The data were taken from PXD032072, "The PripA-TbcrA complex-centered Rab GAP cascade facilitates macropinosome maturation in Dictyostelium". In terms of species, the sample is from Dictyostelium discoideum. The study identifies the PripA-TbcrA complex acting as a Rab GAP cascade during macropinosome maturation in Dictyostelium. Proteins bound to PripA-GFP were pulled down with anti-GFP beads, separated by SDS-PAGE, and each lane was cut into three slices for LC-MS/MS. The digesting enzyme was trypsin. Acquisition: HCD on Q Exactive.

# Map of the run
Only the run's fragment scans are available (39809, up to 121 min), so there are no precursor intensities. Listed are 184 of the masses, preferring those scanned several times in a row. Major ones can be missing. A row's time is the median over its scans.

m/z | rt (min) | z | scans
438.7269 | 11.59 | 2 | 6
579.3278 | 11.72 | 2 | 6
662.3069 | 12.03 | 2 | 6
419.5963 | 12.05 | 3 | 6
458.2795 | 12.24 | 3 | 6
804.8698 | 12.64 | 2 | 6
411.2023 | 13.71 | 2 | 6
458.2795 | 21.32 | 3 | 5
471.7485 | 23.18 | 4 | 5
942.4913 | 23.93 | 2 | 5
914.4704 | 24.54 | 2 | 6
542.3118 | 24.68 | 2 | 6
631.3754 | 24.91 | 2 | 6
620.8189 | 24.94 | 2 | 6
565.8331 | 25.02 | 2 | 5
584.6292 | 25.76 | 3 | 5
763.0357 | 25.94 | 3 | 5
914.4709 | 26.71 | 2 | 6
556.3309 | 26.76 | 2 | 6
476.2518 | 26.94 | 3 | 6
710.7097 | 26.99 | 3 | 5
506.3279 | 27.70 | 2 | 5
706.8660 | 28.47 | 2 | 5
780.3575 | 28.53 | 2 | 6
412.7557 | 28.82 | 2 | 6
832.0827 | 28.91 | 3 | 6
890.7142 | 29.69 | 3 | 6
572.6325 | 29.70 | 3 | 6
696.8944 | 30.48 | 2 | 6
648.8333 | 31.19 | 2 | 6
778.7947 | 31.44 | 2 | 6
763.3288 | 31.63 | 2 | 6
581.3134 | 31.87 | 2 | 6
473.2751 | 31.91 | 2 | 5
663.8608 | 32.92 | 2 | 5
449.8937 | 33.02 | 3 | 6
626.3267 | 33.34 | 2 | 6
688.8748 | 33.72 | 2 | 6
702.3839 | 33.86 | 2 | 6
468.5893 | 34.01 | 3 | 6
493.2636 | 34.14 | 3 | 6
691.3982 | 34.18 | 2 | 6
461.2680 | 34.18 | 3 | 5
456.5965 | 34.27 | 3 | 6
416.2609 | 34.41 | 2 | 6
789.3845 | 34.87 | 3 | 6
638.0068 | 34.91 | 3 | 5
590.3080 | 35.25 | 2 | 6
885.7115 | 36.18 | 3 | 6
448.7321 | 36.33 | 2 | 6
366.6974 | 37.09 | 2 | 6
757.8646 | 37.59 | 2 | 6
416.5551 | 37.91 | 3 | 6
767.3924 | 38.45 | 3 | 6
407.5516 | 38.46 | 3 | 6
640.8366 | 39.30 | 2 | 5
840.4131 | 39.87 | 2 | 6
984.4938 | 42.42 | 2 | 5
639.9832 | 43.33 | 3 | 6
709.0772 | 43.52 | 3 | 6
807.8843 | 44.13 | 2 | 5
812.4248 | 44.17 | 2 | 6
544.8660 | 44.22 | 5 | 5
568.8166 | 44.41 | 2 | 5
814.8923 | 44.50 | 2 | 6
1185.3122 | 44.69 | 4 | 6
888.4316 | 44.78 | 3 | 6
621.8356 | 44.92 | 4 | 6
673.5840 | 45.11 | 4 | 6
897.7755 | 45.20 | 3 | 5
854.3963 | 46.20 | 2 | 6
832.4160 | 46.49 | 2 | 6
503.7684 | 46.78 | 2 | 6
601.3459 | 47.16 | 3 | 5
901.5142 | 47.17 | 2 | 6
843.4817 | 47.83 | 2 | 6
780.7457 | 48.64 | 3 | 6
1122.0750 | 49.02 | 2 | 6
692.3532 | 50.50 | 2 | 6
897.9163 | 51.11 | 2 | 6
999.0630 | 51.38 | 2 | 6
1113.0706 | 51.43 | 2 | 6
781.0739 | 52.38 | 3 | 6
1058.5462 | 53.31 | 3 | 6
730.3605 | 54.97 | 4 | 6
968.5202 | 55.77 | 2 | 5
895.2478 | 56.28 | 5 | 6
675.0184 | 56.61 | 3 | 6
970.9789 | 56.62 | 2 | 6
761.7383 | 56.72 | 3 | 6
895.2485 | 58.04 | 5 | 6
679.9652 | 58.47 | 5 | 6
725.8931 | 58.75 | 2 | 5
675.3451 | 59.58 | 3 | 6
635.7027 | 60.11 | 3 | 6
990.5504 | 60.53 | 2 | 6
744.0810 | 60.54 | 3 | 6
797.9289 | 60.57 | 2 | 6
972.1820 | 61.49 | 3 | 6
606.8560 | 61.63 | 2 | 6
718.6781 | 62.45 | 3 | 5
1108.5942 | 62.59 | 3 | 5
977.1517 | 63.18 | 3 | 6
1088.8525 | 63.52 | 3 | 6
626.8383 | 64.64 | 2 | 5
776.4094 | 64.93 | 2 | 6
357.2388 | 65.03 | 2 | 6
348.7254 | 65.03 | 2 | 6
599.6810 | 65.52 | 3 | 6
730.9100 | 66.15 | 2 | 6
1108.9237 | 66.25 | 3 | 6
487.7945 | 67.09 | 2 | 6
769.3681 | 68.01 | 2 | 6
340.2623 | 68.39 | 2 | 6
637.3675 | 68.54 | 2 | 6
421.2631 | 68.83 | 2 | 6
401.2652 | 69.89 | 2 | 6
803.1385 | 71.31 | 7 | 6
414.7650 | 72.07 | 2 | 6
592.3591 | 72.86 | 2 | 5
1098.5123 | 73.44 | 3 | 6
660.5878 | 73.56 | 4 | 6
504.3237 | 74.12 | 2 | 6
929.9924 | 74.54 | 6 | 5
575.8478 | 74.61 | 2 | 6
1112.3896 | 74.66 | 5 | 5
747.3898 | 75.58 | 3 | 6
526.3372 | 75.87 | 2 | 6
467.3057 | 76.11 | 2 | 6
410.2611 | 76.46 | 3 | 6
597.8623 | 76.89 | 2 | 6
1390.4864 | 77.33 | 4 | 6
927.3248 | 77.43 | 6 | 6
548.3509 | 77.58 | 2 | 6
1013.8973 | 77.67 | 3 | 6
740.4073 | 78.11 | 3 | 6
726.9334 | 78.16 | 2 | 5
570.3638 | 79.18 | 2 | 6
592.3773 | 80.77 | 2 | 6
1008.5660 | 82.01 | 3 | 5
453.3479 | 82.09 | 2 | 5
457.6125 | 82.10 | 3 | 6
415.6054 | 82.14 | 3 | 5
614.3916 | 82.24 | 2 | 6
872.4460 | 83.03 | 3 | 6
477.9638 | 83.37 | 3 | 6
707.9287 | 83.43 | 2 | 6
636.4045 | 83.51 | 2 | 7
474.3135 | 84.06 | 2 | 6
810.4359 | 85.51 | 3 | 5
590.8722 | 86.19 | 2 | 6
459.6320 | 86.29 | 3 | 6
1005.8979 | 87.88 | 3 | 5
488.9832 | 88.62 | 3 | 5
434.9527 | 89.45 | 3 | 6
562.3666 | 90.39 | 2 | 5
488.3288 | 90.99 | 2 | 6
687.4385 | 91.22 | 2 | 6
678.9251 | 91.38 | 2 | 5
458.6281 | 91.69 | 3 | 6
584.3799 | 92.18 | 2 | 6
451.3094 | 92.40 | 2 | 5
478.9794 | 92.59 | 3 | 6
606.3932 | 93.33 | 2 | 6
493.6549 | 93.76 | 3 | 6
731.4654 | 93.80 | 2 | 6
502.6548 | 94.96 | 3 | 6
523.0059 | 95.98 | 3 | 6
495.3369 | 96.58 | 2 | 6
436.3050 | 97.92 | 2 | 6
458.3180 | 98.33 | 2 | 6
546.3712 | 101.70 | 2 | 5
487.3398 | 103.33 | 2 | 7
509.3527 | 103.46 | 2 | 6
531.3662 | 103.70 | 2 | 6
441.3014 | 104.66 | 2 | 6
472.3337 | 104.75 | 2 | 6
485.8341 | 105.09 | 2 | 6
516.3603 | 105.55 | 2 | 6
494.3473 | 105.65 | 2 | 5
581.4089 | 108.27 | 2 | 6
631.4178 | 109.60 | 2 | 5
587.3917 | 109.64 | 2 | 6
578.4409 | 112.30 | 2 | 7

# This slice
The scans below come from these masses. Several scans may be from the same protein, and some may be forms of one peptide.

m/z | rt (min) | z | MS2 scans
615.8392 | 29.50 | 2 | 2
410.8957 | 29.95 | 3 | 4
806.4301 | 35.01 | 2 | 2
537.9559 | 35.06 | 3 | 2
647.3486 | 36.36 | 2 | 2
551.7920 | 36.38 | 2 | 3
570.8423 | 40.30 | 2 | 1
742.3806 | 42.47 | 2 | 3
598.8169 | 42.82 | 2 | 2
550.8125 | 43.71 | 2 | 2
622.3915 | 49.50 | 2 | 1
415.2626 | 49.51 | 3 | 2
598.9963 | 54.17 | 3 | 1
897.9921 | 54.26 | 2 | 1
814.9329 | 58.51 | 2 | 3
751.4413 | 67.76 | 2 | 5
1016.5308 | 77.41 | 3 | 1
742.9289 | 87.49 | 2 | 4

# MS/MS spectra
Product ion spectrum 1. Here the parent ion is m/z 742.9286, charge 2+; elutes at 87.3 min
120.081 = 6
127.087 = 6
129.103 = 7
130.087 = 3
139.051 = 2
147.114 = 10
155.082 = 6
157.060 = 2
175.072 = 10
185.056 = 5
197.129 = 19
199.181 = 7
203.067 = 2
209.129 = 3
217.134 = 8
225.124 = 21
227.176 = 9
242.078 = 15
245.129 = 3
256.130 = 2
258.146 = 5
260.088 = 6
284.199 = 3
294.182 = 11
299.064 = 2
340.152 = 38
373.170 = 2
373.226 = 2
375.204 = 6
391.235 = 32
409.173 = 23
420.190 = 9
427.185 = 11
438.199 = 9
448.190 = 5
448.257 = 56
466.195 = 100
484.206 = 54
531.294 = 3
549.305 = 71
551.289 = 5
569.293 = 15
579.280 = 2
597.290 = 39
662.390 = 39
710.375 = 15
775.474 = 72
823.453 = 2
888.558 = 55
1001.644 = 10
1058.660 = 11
Interpretation: [Gln->pyro-Glu]-QLDSGLILITGPFK
Conf.: 0.99
Marked peaks: 120.08 is imm F | 127.09 is internal GP-CO | 129.10 is y1-H2O | 130.09 is y1-NH3 | 147.11 is y1 | 155.08 is internal GP | 175.07 is internal DS-CO | 185.06 is internal DS-H2O | 197.13 is a2 | 199.18 is internal LI-CO | 203.07 is internal DS | 217.13 is internal PF-CO | 225.12 is b2 | 227.18 is internal LI | 242.08 is internal DSG-H2O | 245.13 is internal PF | 256.13 is internal TGP | 258.15 is internal SGL | 260.09 is internal DSG | 284.20 is internal GLI | 294.18 is y2 | 340.15 is b3 | 373.17 is internal LDSG | 373.23 is y3-H2O | 391.24 is y3 | 409.17 is b4-H2O | 427.19 is b4 | 448.26 is y4 | 466.20 is b5-H2O | 484.21 is b5 | 531.29 is y5-H2O | 549.31 is y5 | 569.29 is a6 | 579.28 is b6-H2O | 597.29 is b6 | 662.39 is y6 | 710.38 is b7 | 775.47 is y7 | 823.45 is b8 | 888.56 is y8 | 1001.64 is y9 | 1058.66 is y10

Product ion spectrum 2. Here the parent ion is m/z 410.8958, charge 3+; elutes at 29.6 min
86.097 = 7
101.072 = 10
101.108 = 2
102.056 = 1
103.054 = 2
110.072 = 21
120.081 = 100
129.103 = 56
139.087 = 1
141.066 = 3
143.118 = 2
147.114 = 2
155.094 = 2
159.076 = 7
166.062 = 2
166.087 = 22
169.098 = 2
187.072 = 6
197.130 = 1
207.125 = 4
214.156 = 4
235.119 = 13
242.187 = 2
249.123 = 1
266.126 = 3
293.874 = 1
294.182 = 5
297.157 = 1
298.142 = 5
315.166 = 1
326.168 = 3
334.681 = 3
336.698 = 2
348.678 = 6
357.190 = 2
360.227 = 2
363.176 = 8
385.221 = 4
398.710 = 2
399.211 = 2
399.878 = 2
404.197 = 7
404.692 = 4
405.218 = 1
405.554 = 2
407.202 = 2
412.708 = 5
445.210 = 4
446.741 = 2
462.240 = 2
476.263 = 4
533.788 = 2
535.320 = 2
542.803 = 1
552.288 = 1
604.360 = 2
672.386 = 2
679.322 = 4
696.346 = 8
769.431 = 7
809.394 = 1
Interpretation: KGEFPHQLKF
Conf.: 0.99
Marked peaks: 86.10 is imm L/I | 101.07 is imm Q | 101.11 is a1 | 102.06 is imm E | 110.07 is imm H | 120.08 is imm F | 159.08 is internal GE-CO | 166.09 is y1 | 169.10 is b2-NH3 | 187.07 is internal GE | 207.13 is internal PH-CO | 235.12 is internal PH | 242.19 is internal LK | 266.13 is internal HQ | 294.18 is y2 | 297.16 is b3-H2O | 298.14 is b3-NH3 | 315.17 is b3 | 336.70 is y5^2 | 348.68 is b6^2 | 363.18 is internal PHQ | 385.22 is y6^2 | 404.20 is b7-NH3^2 | 405.22 is parent-NH3^3 | 412.71 is b7^2 | 445.21 is b4-NH3 | 462.24 is b4 | 476.26 is internal PHQL | 535.32 is y4 | 604.36 is internal PHQLK | 672.39 is y5 | 679.32 is b6-NH3 | 696.35 is b6 | 769.43 is y6

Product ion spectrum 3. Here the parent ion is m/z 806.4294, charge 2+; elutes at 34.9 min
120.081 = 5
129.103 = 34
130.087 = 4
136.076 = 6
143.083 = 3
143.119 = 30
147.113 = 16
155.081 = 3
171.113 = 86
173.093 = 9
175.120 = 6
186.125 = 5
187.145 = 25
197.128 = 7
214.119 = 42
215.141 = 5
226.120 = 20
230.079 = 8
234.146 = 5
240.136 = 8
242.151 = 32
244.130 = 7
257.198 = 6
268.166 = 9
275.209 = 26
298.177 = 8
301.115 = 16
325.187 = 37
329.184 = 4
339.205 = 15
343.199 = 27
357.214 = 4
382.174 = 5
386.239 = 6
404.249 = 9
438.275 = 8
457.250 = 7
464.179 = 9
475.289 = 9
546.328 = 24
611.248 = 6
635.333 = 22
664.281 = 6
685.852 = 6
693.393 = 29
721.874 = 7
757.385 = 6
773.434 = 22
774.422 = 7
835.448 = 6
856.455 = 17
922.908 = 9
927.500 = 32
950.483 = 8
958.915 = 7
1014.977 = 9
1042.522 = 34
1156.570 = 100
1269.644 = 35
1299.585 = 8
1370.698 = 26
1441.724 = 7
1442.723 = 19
Interpretation: VAATINDAYFAAEKK
Conf.: 0.99
Marked peaks: 120.08 is imm F | 129.10 is y1-H2O | 130.09 is y1-NH3 | 136.08 is imm Y | 143.08 is internal AA | 143.12 is a2 | 147.11 is y1 | 155.08 is internal AT-H2O | 171.11 is b2 | 173.09 is internal AT | 187.15 is internal TI-CO | 197.13 is internal TI-H2O | 215.14 is internal TI | 226.12 is internal AAT-H2O | 230.08 is internal ND | 242.15 is b3 | 244.13 is internal AAT | 257.20 is y2-H2O | 275.21 is y2 | 301.12 is internal NDA | 325.19 is b4-H2O | 329.18 is internal TIN | 343.20 is b4 | 357.21 is internal AATI | 386.24 is y3-H2O | 404.25 is y3 | 438.28 is b5-H2O | 464.18 is internal NDAY | 475.29 is y4 | 546.33 is y5 | 635.33 is y11^2 | 685.85 is y12^2 | 693.39 is y6 | 856.46 is y7 | 927.50 is y8 | 1042.52 is y9 | 1156.57 is y10 | 1269.64 is y11 | 1370.70 is y12 | 1441.72 is y13

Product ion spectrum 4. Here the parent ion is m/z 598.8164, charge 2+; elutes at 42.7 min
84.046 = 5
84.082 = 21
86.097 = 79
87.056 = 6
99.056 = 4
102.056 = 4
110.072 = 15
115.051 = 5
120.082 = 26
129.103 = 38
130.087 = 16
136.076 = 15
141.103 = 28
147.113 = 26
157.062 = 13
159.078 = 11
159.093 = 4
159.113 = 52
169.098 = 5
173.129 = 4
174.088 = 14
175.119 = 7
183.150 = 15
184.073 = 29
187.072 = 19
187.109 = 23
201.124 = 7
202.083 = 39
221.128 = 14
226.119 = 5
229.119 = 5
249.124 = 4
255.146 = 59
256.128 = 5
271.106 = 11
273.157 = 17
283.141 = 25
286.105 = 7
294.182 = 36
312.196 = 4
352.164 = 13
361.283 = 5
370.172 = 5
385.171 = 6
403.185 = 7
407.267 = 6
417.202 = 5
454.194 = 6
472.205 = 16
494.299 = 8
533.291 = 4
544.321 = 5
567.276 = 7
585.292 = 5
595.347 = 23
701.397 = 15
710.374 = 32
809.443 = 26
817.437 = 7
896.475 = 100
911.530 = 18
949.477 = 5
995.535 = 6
Interpretation: GGSVSVDTSIFK
Conf.: 0.99
Marked peaks: 84.08 is imm K-NH3 | 86.10 is imm L/I | 87.06 is a2 | 115.05 is b2 | 120.08 is imm F | 129.10 is y1-H2O | 130.09 is y1-NH3 | 147.11 is y1 | 159.11 is internal SV-CO | 169.10 is internal SV-H2O | 173.13 is internal SI-CO | 174.09 is a3 | 184.07 is b3-H2O | 187.11 is internal SV | 201.12 is internal SI | 202.08 is b3 | 283.14 is b4-H2O | 294.18 is y2 | 370.17 is b5-H2O | 403.19 is internal SVDT | 407.27 is y3 | 417.20 is internal DTSI | 494.30 is y4 | 595.35 is y5 | 710.37 is y6 | 809.44 is y7 | 896.48 is y8 | 995.54 is y9

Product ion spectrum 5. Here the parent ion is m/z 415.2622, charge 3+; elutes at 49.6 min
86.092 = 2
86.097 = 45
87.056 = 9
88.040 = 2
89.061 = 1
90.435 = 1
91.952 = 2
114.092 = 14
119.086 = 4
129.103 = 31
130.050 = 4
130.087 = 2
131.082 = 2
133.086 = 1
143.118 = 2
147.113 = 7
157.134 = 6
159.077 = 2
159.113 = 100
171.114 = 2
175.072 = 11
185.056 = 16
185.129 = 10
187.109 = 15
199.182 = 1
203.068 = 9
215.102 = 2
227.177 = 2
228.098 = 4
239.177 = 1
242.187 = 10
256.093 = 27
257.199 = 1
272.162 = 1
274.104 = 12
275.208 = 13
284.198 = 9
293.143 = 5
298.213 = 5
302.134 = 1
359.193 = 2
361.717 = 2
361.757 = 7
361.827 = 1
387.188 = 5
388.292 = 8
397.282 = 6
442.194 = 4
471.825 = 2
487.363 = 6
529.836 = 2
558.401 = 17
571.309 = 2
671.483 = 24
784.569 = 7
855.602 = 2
Interpretation: SVDSAILAVLKK
Conf.: 0.99
Marked peaks: 86.10 is imm L/I | 88.04 is imm D | 129.10 is y1-H2O | 130.09 is y1-NH3 | 131.08 is internal SA-CO | 143.12 is internal AV-CO | 147.11 is y1 | 157.13 is internal AI-CO | 159.08 is internal SA | 159.11 is a2 | 171.11 is internal AV | 175.07 is internal DS-CO | 185.06 is internal DS-H2O | 185.13 is internal AI | 187.11 is b2 | 199.18 is internal IL-CO | 203.07 is internal DS | 215.10 is internal VD | 227.18 is internal IL | 242.19 is internal LK | 256.09 is internal DSA-H2O | 257.20 is y2-H2O | 272.16 is internal SAI | 274.10 is internal DSA | 275.21 is y2 | 284.20 is internal LAV | 298.21 is internal AIL | 302.13 is b3 | 387.19 is internal DSAI | 388.29 is y3 | 397.28 is internal ILAV | 442.19 is b5-H2O | 471.83 is y9^2 | 487.36 is y4 | 558.40 is y5 | 671.48 is y6 | 784.57 is y7 | 855.60 is y8

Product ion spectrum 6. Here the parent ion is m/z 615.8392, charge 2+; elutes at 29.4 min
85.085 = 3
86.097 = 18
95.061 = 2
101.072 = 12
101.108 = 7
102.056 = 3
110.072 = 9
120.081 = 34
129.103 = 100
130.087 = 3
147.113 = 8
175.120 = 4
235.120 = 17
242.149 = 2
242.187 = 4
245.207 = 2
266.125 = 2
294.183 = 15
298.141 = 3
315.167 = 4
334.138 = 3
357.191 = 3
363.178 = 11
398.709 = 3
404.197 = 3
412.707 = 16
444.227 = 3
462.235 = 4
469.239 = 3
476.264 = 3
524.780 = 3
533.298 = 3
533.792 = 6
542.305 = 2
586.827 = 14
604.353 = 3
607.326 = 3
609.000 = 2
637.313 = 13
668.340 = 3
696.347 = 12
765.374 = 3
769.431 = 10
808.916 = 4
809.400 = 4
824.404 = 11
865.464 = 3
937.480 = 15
Same neutral mass as scan 2, at another charge and at about the same time. The peaks in common include scan 2's b3, b4, b6, b7^2, y2 and y6.
Interpretation: KGEFPHQLKF
Conf.: 0.99
Marked peaks: 86.10 is imm L/I | 101.07 is imm Q | 101.11 is a1 | 102.06 is imm E | 110.07 is imm H | 120.08 is imm F | 235.12 is internal PH | 242.15 is internal QL | 242.19 is internal LK | 266.13 is internal HQ | 294.18 is y2 | 298.14 is b3-NH3 | 315.17 is b3 | 334.14 is internal GEF | 363.18 is internal PHQ | 404.20 is b7-NH3^2 | 412.71 is b7^2 | 444.23 is b4-H2O | 462.24 is b4 | 476.26 is internal PHQL | 524.78 is b9-NH3^2 | 533.30 is b9^2 | 604.35 is internal PHQLK | 607.33 is parent-NH3^2 | 696.35 is b6 | 769.43 is y6 | 824.40 is b7 | 937.48 is b8

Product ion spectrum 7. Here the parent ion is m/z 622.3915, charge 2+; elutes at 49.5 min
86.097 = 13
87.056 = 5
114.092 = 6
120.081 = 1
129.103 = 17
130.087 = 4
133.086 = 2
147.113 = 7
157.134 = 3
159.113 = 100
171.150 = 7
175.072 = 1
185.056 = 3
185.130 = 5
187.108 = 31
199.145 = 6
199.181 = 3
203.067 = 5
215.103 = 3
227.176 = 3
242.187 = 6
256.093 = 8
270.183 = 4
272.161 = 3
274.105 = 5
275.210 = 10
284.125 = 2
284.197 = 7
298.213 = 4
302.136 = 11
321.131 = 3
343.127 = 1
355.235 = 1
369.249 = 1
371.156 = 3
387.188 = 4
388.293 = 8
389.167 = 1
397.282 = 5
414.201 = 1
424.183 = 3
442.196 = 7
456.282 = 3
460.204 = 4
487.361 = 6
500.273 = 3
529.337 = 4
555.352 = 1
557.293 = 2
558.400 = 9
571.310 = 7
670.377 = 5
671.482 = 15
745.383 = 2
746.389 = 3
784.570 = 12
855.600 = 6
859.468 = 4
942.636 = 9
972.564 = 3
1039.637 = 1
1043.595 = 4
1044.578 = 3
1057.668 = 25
The same neutral mass as scan 5, in a different charge state and at about the same time. The peaks in common include scan 5's y1, y2, y3, y4, y5, y6, y7 and y8.
Interpretation: SVDSAILAVLKK
Conf.: 0.99
Marked peaks: 86.10 is imm L/I | 129.10 is y1-H2O | 130.09 is y1-NH3 | 147.11 is y1 | 157.13 is internal AI-CO | 159.11 is a2 | 175.07 is internal DS-CO | 185.06 is internal DS-H2O | 185.13 is internal AI | 187.11 is b2 | 199.18 is internal IL-CO | 203.07 is internal DS | 215.10 is internal VD | 227.18 is internal IL | 242.19 is internal LK | 256.09 is internal DSA-H2O | 272.16 is internal SAI | 274.11 is internal DSA | 275.21 is y2 | 284.13 is b3-H2O | 284.20 is internal LAV | 298.21 is internal AIL | 302.14 is b3 | 369.25 is internal AILA | 371.16 is b4-H2O | 387.19 is internal DSAI | 388.29 is y3 | 389.17 is b4 | 397.28 is internal ILAV | 442.20 is b5-H2O | 460.20 is b5 | 487.36 is y4 | 529.34 is y10^2 | 558.40 is y5 | 671.48 is y6 | 784.57 is y7 | 855.60 is y8 | 942.64 is y9 | 1057.67 is y10

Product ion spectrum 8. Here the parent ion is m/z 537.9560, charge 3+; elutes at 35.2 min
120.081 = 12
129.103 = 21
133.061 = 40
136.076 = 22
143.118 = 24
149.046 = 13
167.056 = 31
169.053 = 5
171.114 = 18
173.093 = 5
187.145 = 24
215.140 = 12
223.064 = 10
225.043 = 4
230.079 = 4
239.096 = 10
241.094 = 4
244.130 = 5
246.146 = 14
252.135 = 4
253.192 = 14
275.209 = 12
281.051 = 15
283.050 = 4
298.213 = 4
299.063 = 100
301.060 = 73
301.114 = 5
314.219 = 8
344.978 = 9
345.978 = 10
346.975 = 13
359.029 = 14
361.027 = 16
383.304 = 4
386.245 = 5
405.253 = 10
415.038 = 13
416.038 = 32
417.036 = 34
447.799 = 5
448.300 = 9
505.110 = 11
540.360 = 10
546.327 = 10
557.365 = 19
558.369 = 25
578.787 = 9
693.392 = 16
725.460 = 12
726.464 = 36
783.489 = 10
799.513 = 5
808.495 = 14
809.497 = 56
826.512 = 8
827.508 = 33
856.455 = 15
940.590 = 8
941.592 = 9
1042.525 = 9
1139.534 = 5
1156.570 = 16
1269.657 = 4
The same neutral mass as scan 3, in a different charge state and at about the same time. Shared peaks include that scan's b2, y2, y5, y6, y7, y9, y10 and y11.
Interpretation: VAATINDAYFAAEKK
Conf.: 0.99
Marked peaks: 120.08 is imm F | 129.10 is y1-H2O | 136.08 is imm Y | 143.12 is a2 | 171.11 is b2 | 275.21 is y2 | 386.25 is y3-H2O | 546.33 is y5 | 578.79 is y10^2 | 693.39 is y6 | 856.46 is y7 | 1042.53 is y9 | 1139.53 is y10-NH3 | 1156.57 is y10 | 1269.66 is y11

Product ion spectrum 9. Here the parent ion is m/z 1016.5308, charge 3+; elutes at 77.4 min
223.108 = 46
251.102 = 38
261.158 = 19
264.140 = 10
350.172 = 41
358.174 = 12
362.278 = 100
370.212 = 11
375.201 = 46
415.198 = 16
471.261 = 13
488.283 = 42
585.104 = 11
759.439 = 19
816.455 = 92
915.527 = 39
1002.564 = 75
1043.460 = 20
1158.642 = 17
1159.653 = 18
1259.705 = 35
Interpretation: SYVYTDSNILSPSFTLTGVSVGGTILNGGK
Conf.: 0.90
Marked peaks: 223.11 is a2 | 251.10 is b2 | 261.16 is y3 | 350.17 is b3 | 358.17 is y4-NH3 | 375.20 is y4 | 471.26 is y5-NH3 | 488.28 is y5 | 759.44 is y8 | 816.46 is y9 | 915.53 is y10 | 1002.56 is y11 | 1043.46 is b9 | 1158.64 is y13 | 1159.65 is y13 13C | 1259.71 is y14

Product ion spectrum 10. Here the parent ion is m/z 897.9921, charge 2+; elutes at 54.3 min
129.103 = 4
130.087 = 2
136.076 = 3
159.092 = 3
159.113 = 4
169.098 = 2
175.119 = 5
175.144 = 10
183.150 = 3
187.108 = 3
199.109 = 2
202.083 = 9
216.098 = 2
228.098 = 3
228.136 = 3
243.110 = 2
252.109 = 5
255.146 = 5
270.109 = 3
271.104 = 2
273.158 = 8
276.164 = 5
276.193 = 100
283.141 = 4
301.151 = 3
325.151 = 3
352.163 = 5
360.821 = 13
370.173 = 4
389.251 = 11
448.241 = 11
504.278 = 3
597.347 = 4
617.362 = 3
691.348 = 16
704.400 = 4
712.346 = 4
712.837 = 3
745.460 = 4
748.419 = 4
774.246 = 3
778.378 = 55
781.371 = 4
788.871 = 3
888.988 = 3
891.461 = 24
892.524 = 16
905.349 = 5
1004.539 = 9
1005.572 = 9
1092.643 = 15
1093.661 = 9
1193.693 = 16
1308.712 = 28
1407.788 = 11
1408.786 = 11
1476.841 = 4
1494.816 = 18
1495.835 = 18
Relative to scan 4, this peptide measures about 598.35 Da heavier. Recurring here: scan 4's b3. Shifted by that mass: scan 4's y1 to 745.46 (y6 here), y2 to 892.52 (y7 here), y4 to 1092.64 (y9 here), y5 to 1193.69 (y10 here), y6 to 1308.71 (y11 here).
Interpretation: GGSVSVDTSIFKLDTIR
Conf.: 0.99
Marked peaks: 175.12 is y1 | 202.08 is b3 | 273.16 is a4 | 283.14 is b4-H2O | 301.15 is b4 | 370.17 is b5-H2O | 389.25 is y3 | 504.28 is y4 | 597.35 is y10^2 | 617.36 is y5 | 704.40 is y12^2 | 745.46 is y6 | 888.99 is parent-H2O^2 | 892.52 is y7 | 1092.64 is y9 | 1193.69 is y10 | 1308.71 is y11 | 1407.79 is y12 | 1408.79 is y12 13C | 1494.82 is y13

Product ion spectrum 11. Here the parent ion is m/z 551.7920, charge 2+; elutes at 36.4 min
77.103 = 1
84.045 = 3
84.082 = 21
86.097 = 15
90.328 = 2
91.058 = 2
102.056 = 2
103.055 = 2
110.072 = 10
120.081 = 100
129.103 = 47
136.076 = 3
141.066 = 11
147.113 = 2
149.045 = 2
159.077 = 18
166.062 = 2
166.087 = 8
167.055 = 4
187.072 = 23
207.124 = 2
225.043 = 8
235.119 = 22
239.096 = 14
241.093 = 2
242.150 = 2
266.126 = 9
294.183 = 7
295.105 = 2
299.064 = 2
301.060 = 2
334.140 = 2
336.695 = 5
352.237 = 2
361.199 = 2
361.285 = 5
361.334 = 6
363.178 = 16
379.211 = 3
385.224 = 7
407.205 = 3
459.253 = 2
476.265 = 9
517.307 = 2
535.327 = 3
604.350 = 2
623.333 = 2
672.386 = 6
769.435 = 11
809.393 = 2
Against scan 6, the neutral mass is about 128.09 Da lighter. Recurring here: scan 6's y2 and y6. Shifted by that mass: scan 6's b3 to 187.07 (b2 here), b4 to 334.14 (b3 here), b8 to 809.39 (b7 here).
Interpretation: GEFPHQLKF
Conf.: 0.99
Marked peaks: 84.05 is imm E-H2O | 84.08 is imm K-NH3 | 86.10 is imm L/I | 102.06 is imm E | 110.07 is imm H | 120.08 is imm F | 159.08 is a2 | 166.09 is y1 | 187.07 is b2 | 207.12 is internal PH-CO | 235.12 is internal PH | 242.15 is internal QL | 266.13 is internal HQ | 294.18 is y2 | 334.14 is b3 | 336.70 is y5^2 | 363.18 is internal PHQ | 379.21 is internal HQL | 385.22 is y6^2 | 476.27 is internal PHQL | 535.33 is y4 | 672.39 is y5 | 769.44 is y6 | 809.39 is b7

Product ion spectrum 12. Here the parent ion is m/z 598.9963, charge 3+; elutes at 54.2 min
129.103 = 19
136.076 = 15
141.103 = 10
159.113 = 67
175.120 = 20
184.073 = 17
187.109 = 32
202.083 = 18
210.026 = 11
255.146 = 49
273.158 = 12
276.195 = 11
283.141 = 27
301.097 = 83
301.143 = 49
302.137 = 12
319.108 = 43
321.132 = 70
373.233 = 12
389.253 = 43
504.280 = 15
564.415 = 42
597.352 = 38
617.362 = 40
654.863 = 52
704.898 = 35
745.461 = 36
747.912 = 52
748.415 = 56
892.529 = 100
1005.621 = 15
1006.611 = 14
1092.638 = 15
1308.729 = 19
The same neutral mass as scan 10, in a different charge state and at about the same time. Shared peaks include scan 10's y3, y4, y5, y6, y7, y9, y10^2 and y11.
Interpretation: GGSVSVDTSIFKLDTIR
Conf.: 0.99
Marked peaks: 159.11 is internal SV-CO | 175.12 is y1 | 184.07 is b3-H2O | 187.11 is internal SV | 202.08 is b3 | 283.14 is b4-H2O | 302.14 is internal SVD | 373.23 is y6^2 | 389.25 is y3 | 504.28 is y4 | 597.35 is y10^2 | 617.36 is y5 | 654.86 is y11^2 | 745.46 is y6 | 747.91 is y13^2 | 748.42 is y13^2 13C | 892.53 is y7 | 1005.62 is y8 | 1092.64 is y9 | 1308.73 is y11

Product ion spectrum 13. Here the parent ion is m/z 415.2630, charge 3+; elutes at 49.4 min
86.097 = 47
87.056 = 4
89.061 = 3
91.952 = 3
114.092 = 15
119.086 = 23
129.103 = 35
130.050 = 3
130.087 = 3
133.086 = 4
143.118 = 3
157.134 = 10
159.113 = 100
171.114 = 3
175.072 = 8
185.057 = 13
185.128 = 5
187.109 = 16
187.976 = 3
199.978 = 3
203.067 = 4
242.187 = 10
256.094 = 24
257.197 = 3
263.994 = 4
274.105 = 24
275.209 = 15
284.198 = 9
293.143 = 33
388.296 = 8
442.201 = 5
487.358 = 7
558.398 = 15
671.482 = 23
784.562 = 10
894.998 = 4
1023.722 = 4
The same neutral mass as scan 7, in a different charge state and at about the same time. Shared peaks include scan 7's b2, y2, y3, y4, y5, y6 and y7.
Interpretation: SVDSAILAVLKK
Conf.: 0.99
Marked peaks: 86.10 is imm L/I | 129.10 is y1-H2O | 130.09 is y1-NH3 | 143.12 is internal AV-CO | 157.13 is internal AI-CO | 159.11 is a2 | 171.11 is internal AV | 175.07 is internal DS-CO | 185.06 is internal DS-H2O | 185.13 is internal AI | 187.11 is b2 | 203.07 is internal DS | 242.19 is internal LK | 256.09 is internal DSA-H2O | 257.20 is y2-H2O | 274.11 is internal DSA | 275.21 is y2 | 284.20 is internal LAV | 388.30 is y3 | 442.20 is b5-H2O | 487.36 is y4 | 558.40 is y5 | 671.48 is y6 | 784.56 is y7

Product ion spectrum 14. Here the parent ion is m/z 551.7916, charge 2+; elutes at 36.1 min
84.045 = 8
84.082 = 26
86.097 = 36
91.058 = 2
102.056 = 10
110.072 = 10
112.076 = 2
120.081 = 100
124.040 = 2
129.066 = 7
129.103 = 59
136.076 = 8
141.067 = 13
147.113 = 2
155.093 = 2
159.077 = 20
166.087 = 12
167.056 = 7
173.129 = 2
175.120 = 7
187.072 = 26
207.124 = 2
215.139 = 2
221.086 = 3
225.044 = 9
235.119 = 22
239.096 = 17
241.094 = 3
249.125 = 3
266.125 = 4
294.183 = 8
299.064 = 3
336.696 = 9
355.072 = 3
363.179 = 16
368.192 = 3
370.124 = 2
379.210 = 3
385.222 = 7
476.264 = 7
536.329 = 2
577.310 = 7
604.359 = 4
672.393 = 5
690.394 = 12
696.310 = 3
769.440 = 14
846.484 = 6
The same precursor as scan 11 and at about the same time. Shared peaks include scan 11's b2, y1, y2, y5, y5^2, y6 and y6^2.
Interpretation: GEFPHQLKF
Conf.: 0.98
Marked peaks: 84.05 is imm E-H2O | 84.08 is imm K-NH3 | 86.10 is imm L/I | 102.06 is imm E | 110.07 is imm H | 120.08 is imm F | 159.08 is a2 | 166.09 is y1 | 187.07 is b2 | 207.12 is internal PH-CO | 235.12 is internal PH | 266.13 is internal HQ | 294.18 is y2 | 336.70 is y5^2 | 363.18 is internal PHQ | 379.21 is internal HQL | 385.22 is y6^2 | 476.26 is internal PHQL | 604.36 is internal PHQLK | 672.39 is y5 | 696.31 is b6 | 769.44 is y6

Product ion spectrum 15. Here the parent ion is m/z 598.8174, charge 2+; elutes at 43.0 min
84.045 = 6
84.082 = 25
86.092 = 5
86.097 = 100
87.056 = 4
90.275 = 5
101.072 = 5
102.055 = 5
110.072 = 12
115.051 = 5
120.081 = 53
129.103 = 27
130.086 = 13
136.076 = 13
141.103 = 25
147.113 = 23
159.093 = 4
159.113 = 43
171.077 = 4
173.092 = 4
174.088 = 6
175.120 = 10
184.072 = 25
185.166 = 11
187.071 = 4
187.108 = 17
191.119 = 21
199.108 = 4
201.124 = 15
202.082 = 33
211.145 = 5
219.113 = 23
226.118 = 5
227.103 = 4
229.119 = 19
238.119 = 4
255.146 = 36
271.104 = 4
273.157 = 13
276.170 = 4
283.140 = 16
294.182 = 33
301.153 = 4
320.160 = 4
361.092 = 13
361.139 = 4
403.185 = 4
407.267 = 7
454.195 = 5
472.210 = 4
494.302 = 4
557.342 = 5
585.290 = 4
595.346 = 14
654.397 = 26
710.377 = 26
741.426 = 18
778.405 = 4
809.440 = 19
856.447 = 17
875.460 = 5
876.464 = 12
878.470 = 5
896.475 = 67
The same precursor as scan 4 and at about the same time. Shared peaks include scan 4's y1, y2, y3, y4, y5, y6, y7 and y8.
Interpretation: GGSVSVDTSIFK
Conf.: 0.99
Marked peaks: 84.08 is imm K-NH3 | 86.10 is imm L/I | 87.06 is a2 | 115.05 is b2 | 120.08 is imm F | 129.10 is y1-H2O | 130.09 is y1-NH3 | 147.11 is y1 | 159.11 is internal SV-CO | 174.09 is a3 | 184.07 is b3-H2O | 187.11 is internal SV | 201.12 is internal SI | 202.08 is b3 | 273.16 is a4 | 276.17 is y2-H2O | 283.14 is b4-H2O | 294.18 is y2 | 301.15 is b4 | 403.19 is internal SVDT | 407.27 is y3 | 494.30 is y4 | 595.35 is y5 | 710.38 is y6 | 809.44 is y7 | 878.47 is y8-H2O | 896.48 is y8

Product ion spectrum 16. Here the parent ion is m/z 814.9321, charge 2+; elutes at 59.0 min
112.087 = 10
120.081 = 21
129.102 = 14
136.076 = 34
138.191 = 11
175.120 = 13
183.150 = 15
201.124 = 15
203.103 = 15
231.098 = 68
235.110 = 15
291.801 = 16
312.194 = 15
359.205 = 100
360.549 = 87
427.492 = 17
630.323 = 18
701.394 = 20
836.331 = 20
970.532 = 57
Interpretation: TEIESVLNLGVDPSR
Conf.: 0.90
Marked peaks: 112.09 is imm R-NH3 | 175.12 is y1 | 203.10 is a2 | 231.10 is b2 | 359.21 is y3 | 630.32 is y6 | 970.53 is y9

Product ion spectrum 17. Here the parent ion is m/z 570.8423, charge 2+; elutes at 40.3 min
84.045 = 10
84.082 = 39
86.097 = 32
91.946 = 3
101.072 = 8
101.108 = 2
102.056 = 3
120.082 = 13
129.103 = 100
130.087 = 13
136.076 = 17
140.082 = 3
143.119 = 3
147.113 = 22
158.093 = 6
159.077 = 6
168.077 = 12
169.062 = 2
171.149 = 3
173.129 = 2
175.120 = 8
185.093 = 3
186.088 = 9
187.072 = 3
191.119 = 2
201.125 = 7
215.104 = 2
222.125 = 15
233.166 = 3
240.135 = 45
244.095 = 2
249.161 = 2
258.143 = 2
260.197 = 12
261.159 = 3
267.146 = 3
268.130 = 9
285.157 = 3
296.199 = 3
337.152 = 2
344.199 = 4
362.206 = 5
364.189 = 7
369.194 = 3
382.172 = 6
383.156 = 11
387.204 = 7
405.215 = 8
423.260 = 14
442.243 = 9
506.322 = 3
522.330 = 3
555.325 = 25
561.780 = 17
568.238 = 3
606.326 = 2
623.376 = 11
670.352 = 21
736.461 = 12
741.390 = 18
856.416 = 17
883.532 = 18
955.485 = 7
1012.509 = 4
Interpretation: EKFLTVYLK
Conf.: 0.99
Marked peaks: 84.05 is imm E-H2O | 84.08 is imm K-NH3 | 86.10 is imm L/I | 101.11 is imm K | 102.06 is a1 | 120.08 is imm F | 129.10 is y1-H2O | 130.09 is y1-NH3 | 136.08 is imm Y | 147.11 is y1 | 240.14 is b2-H2O | 258.14 is b2 | 260.20 is y2 | 344.20 is internal FLT-H2O | 362.21 is internal FLT | 364.19 is internal TVY | 387.20 is b3-H2O | 405.22 is b3 | 423.26 is y3 | 506.32 is y8^2 | 522.33 is y4 | 623.38 is y5 | 736.46 is y6 | 883.53 is y7

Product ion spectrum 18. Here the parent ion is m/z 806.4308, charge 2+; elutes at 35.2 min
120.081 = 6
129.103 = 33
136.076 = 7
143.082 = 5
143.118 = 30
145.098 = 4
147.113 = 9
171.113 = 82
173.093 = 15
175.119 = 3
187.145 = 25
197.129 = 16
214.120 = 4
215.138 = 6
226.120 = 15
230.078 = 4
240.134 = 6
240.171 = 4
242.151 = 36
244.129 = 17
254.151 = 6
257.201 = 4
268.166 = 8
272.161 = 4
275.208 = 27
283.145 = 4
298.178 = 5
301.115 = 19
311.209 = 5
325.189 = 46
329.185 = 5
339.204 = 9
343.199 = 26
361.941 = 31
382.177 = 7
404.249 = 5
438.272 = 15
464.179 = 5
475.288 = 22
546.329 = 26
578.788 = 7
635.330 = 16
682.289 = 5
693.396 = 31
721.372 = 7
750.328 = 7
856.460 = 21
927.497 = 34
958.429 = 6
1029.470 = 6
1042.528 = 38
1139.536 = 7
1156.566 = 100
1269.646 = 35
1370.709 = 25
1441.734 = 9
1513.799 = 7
Same neutral mass as scan 8, at another charge and at about the same time. Recurring here: scan 8's y2, y5, y6, y7, y9, y10, y10^2 and y11.
Interpretation: VAATINDAYFAAEKK
Conf.: 0.99
Marked peaks: 120.08 is imm F | 129.10 is y1-H2O | 136.08 is imm Y | 143.08 is internal AA | 143.12 is a2 | 145.10 is internal AT-CO | 147.11 is y1 | 171.11 is b2 | 173.09 is internal AT | 187.15 is internal TI-CO | 197.13 is internal TI-H2O | 215.14 is internal TI | 226.12 is internal AAT-H2O | 230.08 is internal ND | 242.15 is b3 | 244.13 is internal AAT | 257.20 is y2-H2O | 275.21 is y2 | 301.12 is internal NDA | 325.19 is b4-H2O | 329.19 is internal TIN | 343.20 is b4 | 382.18 is internal AYF | 404.25 is y3 | 438.27 is b5-H2O | 464.18 is internal NDAY | 475.29 is y4 | 546.33 is y5 | 578.79 is y10^2 | 635.33 is y11^2 | 693.40 is y6 | 721.37 is y13^2 | 856.46 is y7 | 927.50 is y8 | 1042.53 is y9 | 1139.54 is y10-NH3 | 1156.57 is y10 | 1269.65 is y11 | 1370.71 is y12 | 1441.73 is y13

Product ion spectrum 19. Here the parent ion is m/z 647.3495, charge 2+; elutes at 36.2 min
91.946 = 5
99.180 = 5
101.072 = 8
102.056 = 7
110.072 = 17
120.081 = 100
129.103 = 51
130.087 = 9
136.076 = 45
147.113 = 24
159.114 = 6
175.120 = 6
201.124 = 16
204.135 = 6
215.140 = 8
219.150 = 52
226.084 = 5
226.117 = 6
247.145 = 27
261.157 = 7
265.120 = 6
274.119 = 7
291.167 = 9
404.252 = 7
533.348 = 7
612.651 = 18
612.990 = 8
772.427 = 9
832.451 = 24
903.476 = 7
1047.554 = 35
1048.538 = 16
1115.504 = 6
Interpretation: VFGSASVNGALSGK
Conf.: 0.99
Marked peaks: 120.08 is imm F | 129.10 is y1-H2O | 130.09 is y1-NH3 | 147.11 is y1 | 201.12 is internal LS | 204.14 is y2 | 219.15 is a2 | 247.15 is b2 | 291.17 is y3 | 404.25 is y4 | 832.45 is y9 | 1047.55 is y12

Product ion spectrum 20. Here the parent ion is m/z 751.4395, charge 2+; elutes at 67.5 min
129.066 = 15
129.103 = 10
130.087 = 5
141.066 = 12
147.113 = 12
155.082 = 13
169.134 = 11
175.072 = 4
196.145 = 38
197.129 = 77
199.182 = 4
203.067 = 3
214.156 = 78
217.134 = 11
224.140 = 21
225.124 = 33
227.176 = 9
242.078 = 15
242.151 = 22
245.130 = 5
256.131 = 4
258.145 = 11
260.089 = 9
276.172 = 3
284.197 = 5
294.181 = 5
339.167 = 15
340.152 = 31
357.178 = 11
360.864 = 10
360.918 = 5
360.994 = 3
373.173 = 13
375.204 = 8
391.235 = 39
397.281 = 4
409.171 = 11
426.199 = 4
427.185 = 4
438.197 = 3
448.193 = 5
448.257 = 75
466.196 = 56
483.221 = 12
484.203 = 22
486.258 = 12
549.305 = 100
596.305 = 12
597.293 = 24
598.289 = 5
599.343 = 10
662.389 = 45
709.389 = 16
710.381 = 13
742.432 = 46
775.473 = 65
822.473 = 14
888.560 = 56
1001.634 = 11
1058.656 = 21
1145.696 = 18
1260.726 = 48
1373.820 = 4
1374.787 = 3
Against scan 1, the neutral mass is about 17.02 Da heavier. The peaks in common include scan 1's y3, y4, y5, y6, y7, y8, y9 and y10. Shifted by that mass: that scan's b2 to 242.15, b3 to 357.18.
Interpretation: QLDSGLILITGPFK
Conf.: 0.99
Marked peaks: 129.10 is y1-H2O | 130.09 is y1-NH3 | 147.11 is y1 | 155.08 is internal GP | 175.07 is internal DS-CO | 199.18 is internal LI-CO | 203.07 is internal DS | 214.16 is a2 | 217.13 is internal PF-CO | 224.14 is b2-H2O | 225.12 is b2-NH3 | 227.18 is internal LI | 242.08 is internal DSG-H2O | 242.15 is b2 | 245.13 is internal PF | 256.13 is internal TGP | 258.15 is internal SGL | 260.09 is internal DSG | 276.17 is y2-H2O | 284.20 is internal GLI | 294.18 is y2 | 339.17 is b3-H2O | 340.15 is b3-NH3 | 357.18 is b3 | 373.17 is internal LDSG | 391.24 is y3 | 397.28 is internal GLIL | 426.20 is b4-H2O | 427.19 is b4-NH3 | 448.26 is y4 | 483.22 is b5-H2O | 484.20 is b5-NH3 | 549.31 is y5 | 596.31 is b6-H2O | 597.29 is b6-NH3 | 662.39 is y6 | 709.39 is b7-H2O | 710.38 is b7-NH3 | 742.43 is parent-H2O^2 | 775.47 is y7 | 822.47 is b8-H2O | 888.56 is y8 | 1001.63 is y9 | 1058.66 is y10 | 1145.70 is y11 | 1260.73 is y12

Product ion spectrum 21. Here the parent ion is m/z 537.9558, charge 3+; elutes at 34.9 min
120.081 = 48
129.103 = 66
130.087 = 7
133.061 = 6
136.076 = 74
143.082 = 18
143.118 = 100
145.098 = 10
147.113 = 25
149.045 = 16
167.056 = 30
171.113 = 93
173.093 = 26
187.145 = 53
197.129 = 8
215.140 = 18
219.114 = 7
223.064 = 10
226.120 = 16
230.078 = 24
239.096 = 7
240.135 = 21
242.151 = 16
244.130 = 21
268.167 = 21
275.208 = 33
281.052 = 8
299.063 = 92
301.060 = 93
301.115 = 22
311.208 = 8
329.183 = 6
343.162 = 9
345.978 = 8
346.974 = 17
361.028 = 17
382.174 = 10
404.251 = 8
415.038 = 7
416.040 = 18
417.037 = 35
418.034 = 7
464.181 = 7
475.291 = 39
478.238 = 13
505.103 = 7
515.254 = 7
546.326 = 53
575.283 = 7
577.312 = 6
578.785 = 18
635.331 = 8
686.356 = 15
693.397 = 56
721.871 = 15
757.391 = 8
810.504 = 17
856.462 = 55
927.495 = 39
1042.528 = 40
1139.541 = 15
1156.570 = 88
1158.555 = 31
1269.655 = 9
The same precursor as scan 8 and at about the same time. Shared peaks include that scan's y2, y5, y6, y7, y9, y10, y10^2 and y11.
Interpretation: VAATINDAYFAAEKK
Conf.: 0.99
Marked peaks: 120.08 is imm F | 129.10 is y1-H2O | 130.09 is y1-NH3 | 136.08 is imm Y | 143.08 is internal AA | 143.12 is a2 | 145.10 is internal AT-CO | 147.11 is y1 | 171.11 is b2 | 173.09 is internal AT | 187.15 is internal TI-CO | 197.13 is internal TI-H2O | 215.14 is internal TI | 219.11 is internal FA | 226.12 is internal AAT-H2O | 230.08 is internal ND | 242.15 is b3 | 244.13 is internal AAT | 275.21 is y2 | 301.12 is internal NDA | 329.18 is internal TIN | 343.16 is internal IND | 404.25 is y3 | 464.18 is internal NDAY | 475.29 is y4 | 546.33 is y5 | 578.79 is y10^2 | 635.33 is y11^2 | 693.40 is y6 | 856.46 is y7 | 927.50 is y8 | 1042.53 is y9 | 1139.54 is y10-NH3 | 1156.57 is y10 | 1269.66 is y11

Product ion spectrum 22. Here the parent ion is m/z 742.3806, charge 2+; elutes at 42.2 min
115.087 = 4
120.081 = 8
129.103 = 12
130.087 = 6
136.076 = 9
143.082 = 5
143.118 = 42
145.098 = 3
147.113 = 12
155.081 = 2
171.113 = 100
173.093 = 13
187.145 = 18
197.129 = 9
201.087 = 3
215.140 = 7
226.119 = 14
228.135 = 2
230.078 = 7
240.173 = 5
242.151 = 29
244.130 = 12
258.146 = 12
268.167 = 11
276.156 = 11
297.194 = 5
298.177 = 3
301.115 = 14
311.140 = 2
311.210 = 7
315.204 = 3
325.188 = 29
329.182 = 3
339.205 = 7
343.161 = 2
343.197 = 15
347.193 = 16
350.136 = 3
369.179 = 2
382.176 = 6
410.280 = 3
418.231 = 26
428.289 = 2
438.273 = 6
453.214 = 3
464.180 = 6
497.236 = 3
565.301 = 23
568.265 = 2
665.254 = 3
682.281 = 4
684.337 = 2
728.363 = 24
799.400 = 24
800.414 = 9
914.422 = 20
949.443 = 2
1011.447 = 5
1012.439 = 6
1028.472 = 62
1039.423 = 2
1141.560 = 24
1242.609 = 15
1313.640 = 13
Relative to scan 3, this peptide measures about 128.10 Da lighter. Recurring here: that scan's b2, b3, b4 and y1. Moved by the same mass: scan 3's y3 to 276.16 (y2 here), y4 to 347.19 (y3 here), y5 to 418.23 (y4 here), y6 to 565.30 (y5 here), y7 to 728.36 (y6 here).
Interpretation: VAATINDAYFAAEK
Conf.: 0.99
Marked peaks: 115.09 is internal AA-CO | 120.08 is imm F | 129.10 is y1-H2O | 130.09 is y1-NH3 | 136.08 is imm Y | 143.08 is internal AA | 143.12 is a2 | 145.10 is internal AT-CO | 147.11 is y1 | 155.08 is internal AT-H2O | 171.11 is b2 | 173.09 is internal AT | 187.15 is internal TI-CO | 197.13 is internal TI-H2O | 201.09 is internal AE | 215.14 is internal TI | 226.12 is internal AAT-H2O | 228.14 is internal IN | 230.08 is internal ND | 242.15 is b3 | 244.13 is internal AAT | 258.15 is y2-H2O | 276.16 is y2 | 301.12 is internal NDA | 311.14 is internal YF | 315.20 is a4 | 325.19 is b4-H2O | 329.18 is y3-H2O | 343.16 is internal IND | 343.20 is b4 | 347.19 is y3 | 350.14 is internal DAY | 382.18 is internal AYF | 418.23 is y4 | 438.27 is b5-H2O | 453.21 is internal AYFA | 464.18 is internal NDAY | 565.30 is y5 | 728.36 is y6 | 799.40 is y7 | 914.42 is y8 | 1011.45 is y9-NH3 | 1028.47 is y9 | 1141.56 is y10 | 1242.61 is y11 | 1313.64 is y12

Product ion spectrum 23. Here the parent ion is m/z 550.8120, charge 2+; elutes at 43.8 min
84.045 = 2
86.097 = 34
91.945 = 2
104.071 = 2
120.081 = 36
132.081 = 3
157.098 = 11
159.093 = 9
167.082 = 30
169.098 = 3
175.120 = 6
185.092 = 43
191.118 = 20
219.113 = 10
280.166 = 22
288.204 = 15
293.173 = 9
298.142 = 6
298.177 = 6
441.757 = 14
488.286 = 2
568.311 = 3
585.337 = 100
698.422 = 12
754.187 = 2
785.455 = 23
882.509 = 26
Interpretation: FAPSIPAEIR
Conf.: 0.99
Marked peaks: 84.05 is imm E-H2O | 86.10 is imm L/I | 120.08 is imm F | 157.10 is internal PS-CO | 167.08 is internal PS-H2O | 169.10 is internal AP | 175.12 is y1 | 185.09 is internal PS | 191.12 is a2 | 219.11 is b2 | 280.17 is internal PSI-H2O | 288.20 is y2 | 293.17 is y5^2 | 298.14 is internal PAE | 298.18 is internal PSI | 441.76 is y8^2 | 488.29 is y4 | 568.31 is y5-NH3 | 585.34 is y5 | 698.42 is y6 | 785.46 is y7 | 882.51 is y8

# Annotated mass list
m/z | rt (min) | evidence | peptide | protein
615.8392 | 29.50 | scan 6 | KGEFPHQLKF | rpl6
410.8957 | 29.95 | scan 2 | KGEFPHQLKF | rpl6
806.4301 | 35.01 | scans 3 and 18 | VAATINDAYFAAEKK | rpl6
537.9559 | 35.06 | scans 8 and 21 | VAATINDAYFAAEKK | rpl6
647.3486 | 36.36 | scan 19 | VFGSASVNGALSGK | Uncharacterized protein (Q54GG6)
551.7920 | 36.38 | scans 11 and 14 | GEFPHQLKF | rpl6
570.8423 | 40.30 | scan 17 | EKFLTVYLK | rpl6
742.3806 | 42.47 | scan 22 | VAATINDAYFAAEK | rpl6
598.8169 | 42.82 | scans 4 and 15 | GGSVSVDTSIFK | Uncharacterized protein (Q54GG6)
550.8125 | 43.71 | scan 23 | FAPSIPAEIR | rpl6
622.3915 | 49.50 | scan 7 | SVDSAILAVLKK | rpl6
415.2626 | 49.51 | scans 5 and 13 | SVDSAILAVLKK | rpl6
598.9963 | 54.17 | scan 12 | GGSVSVDTSIFKLDTIR | Uncharacterized protein (Q54GG6)
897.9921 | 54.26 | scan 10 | GGSVSVDTSIFKLDTIR | Uncharacterized protein (Q54GG6)
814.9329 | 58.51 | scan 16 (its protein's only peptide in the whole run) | TEIESVLNLGVDPSR | odc (rests on one peptide)
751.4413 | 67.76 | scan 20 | QLDSGLILITGPFK | rpl6
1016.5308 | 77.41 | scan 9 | SYVYTDSNILSPSFTLTGVSVGGTILNGGK | Uncharacterized protein (Q54GG6)
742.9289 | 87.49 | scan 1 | [Gln->pyro-Glu]-QLDSGLILITGPFK | rpl6

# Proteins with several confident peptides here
- Scans 1, 2, 3, 5, 6, 7, 8, 11, 13, 14, 17, 18, 20, 21, 22 and 23: 8 peptides of Large ribosomal subunit protein eL6 (rpl6, Q54D63). These scans cover residues 65-74, 114-127, 155-169, 200-220 and 227-236 of its 236 residues.
- Scans 4, 9, 10, 12, 15 and 19: 4 peptides of Uncharacterized protein (DDB_G0290177, Q54GG6). These scans cover residues 43-89 and 324-337 of its 389 residues.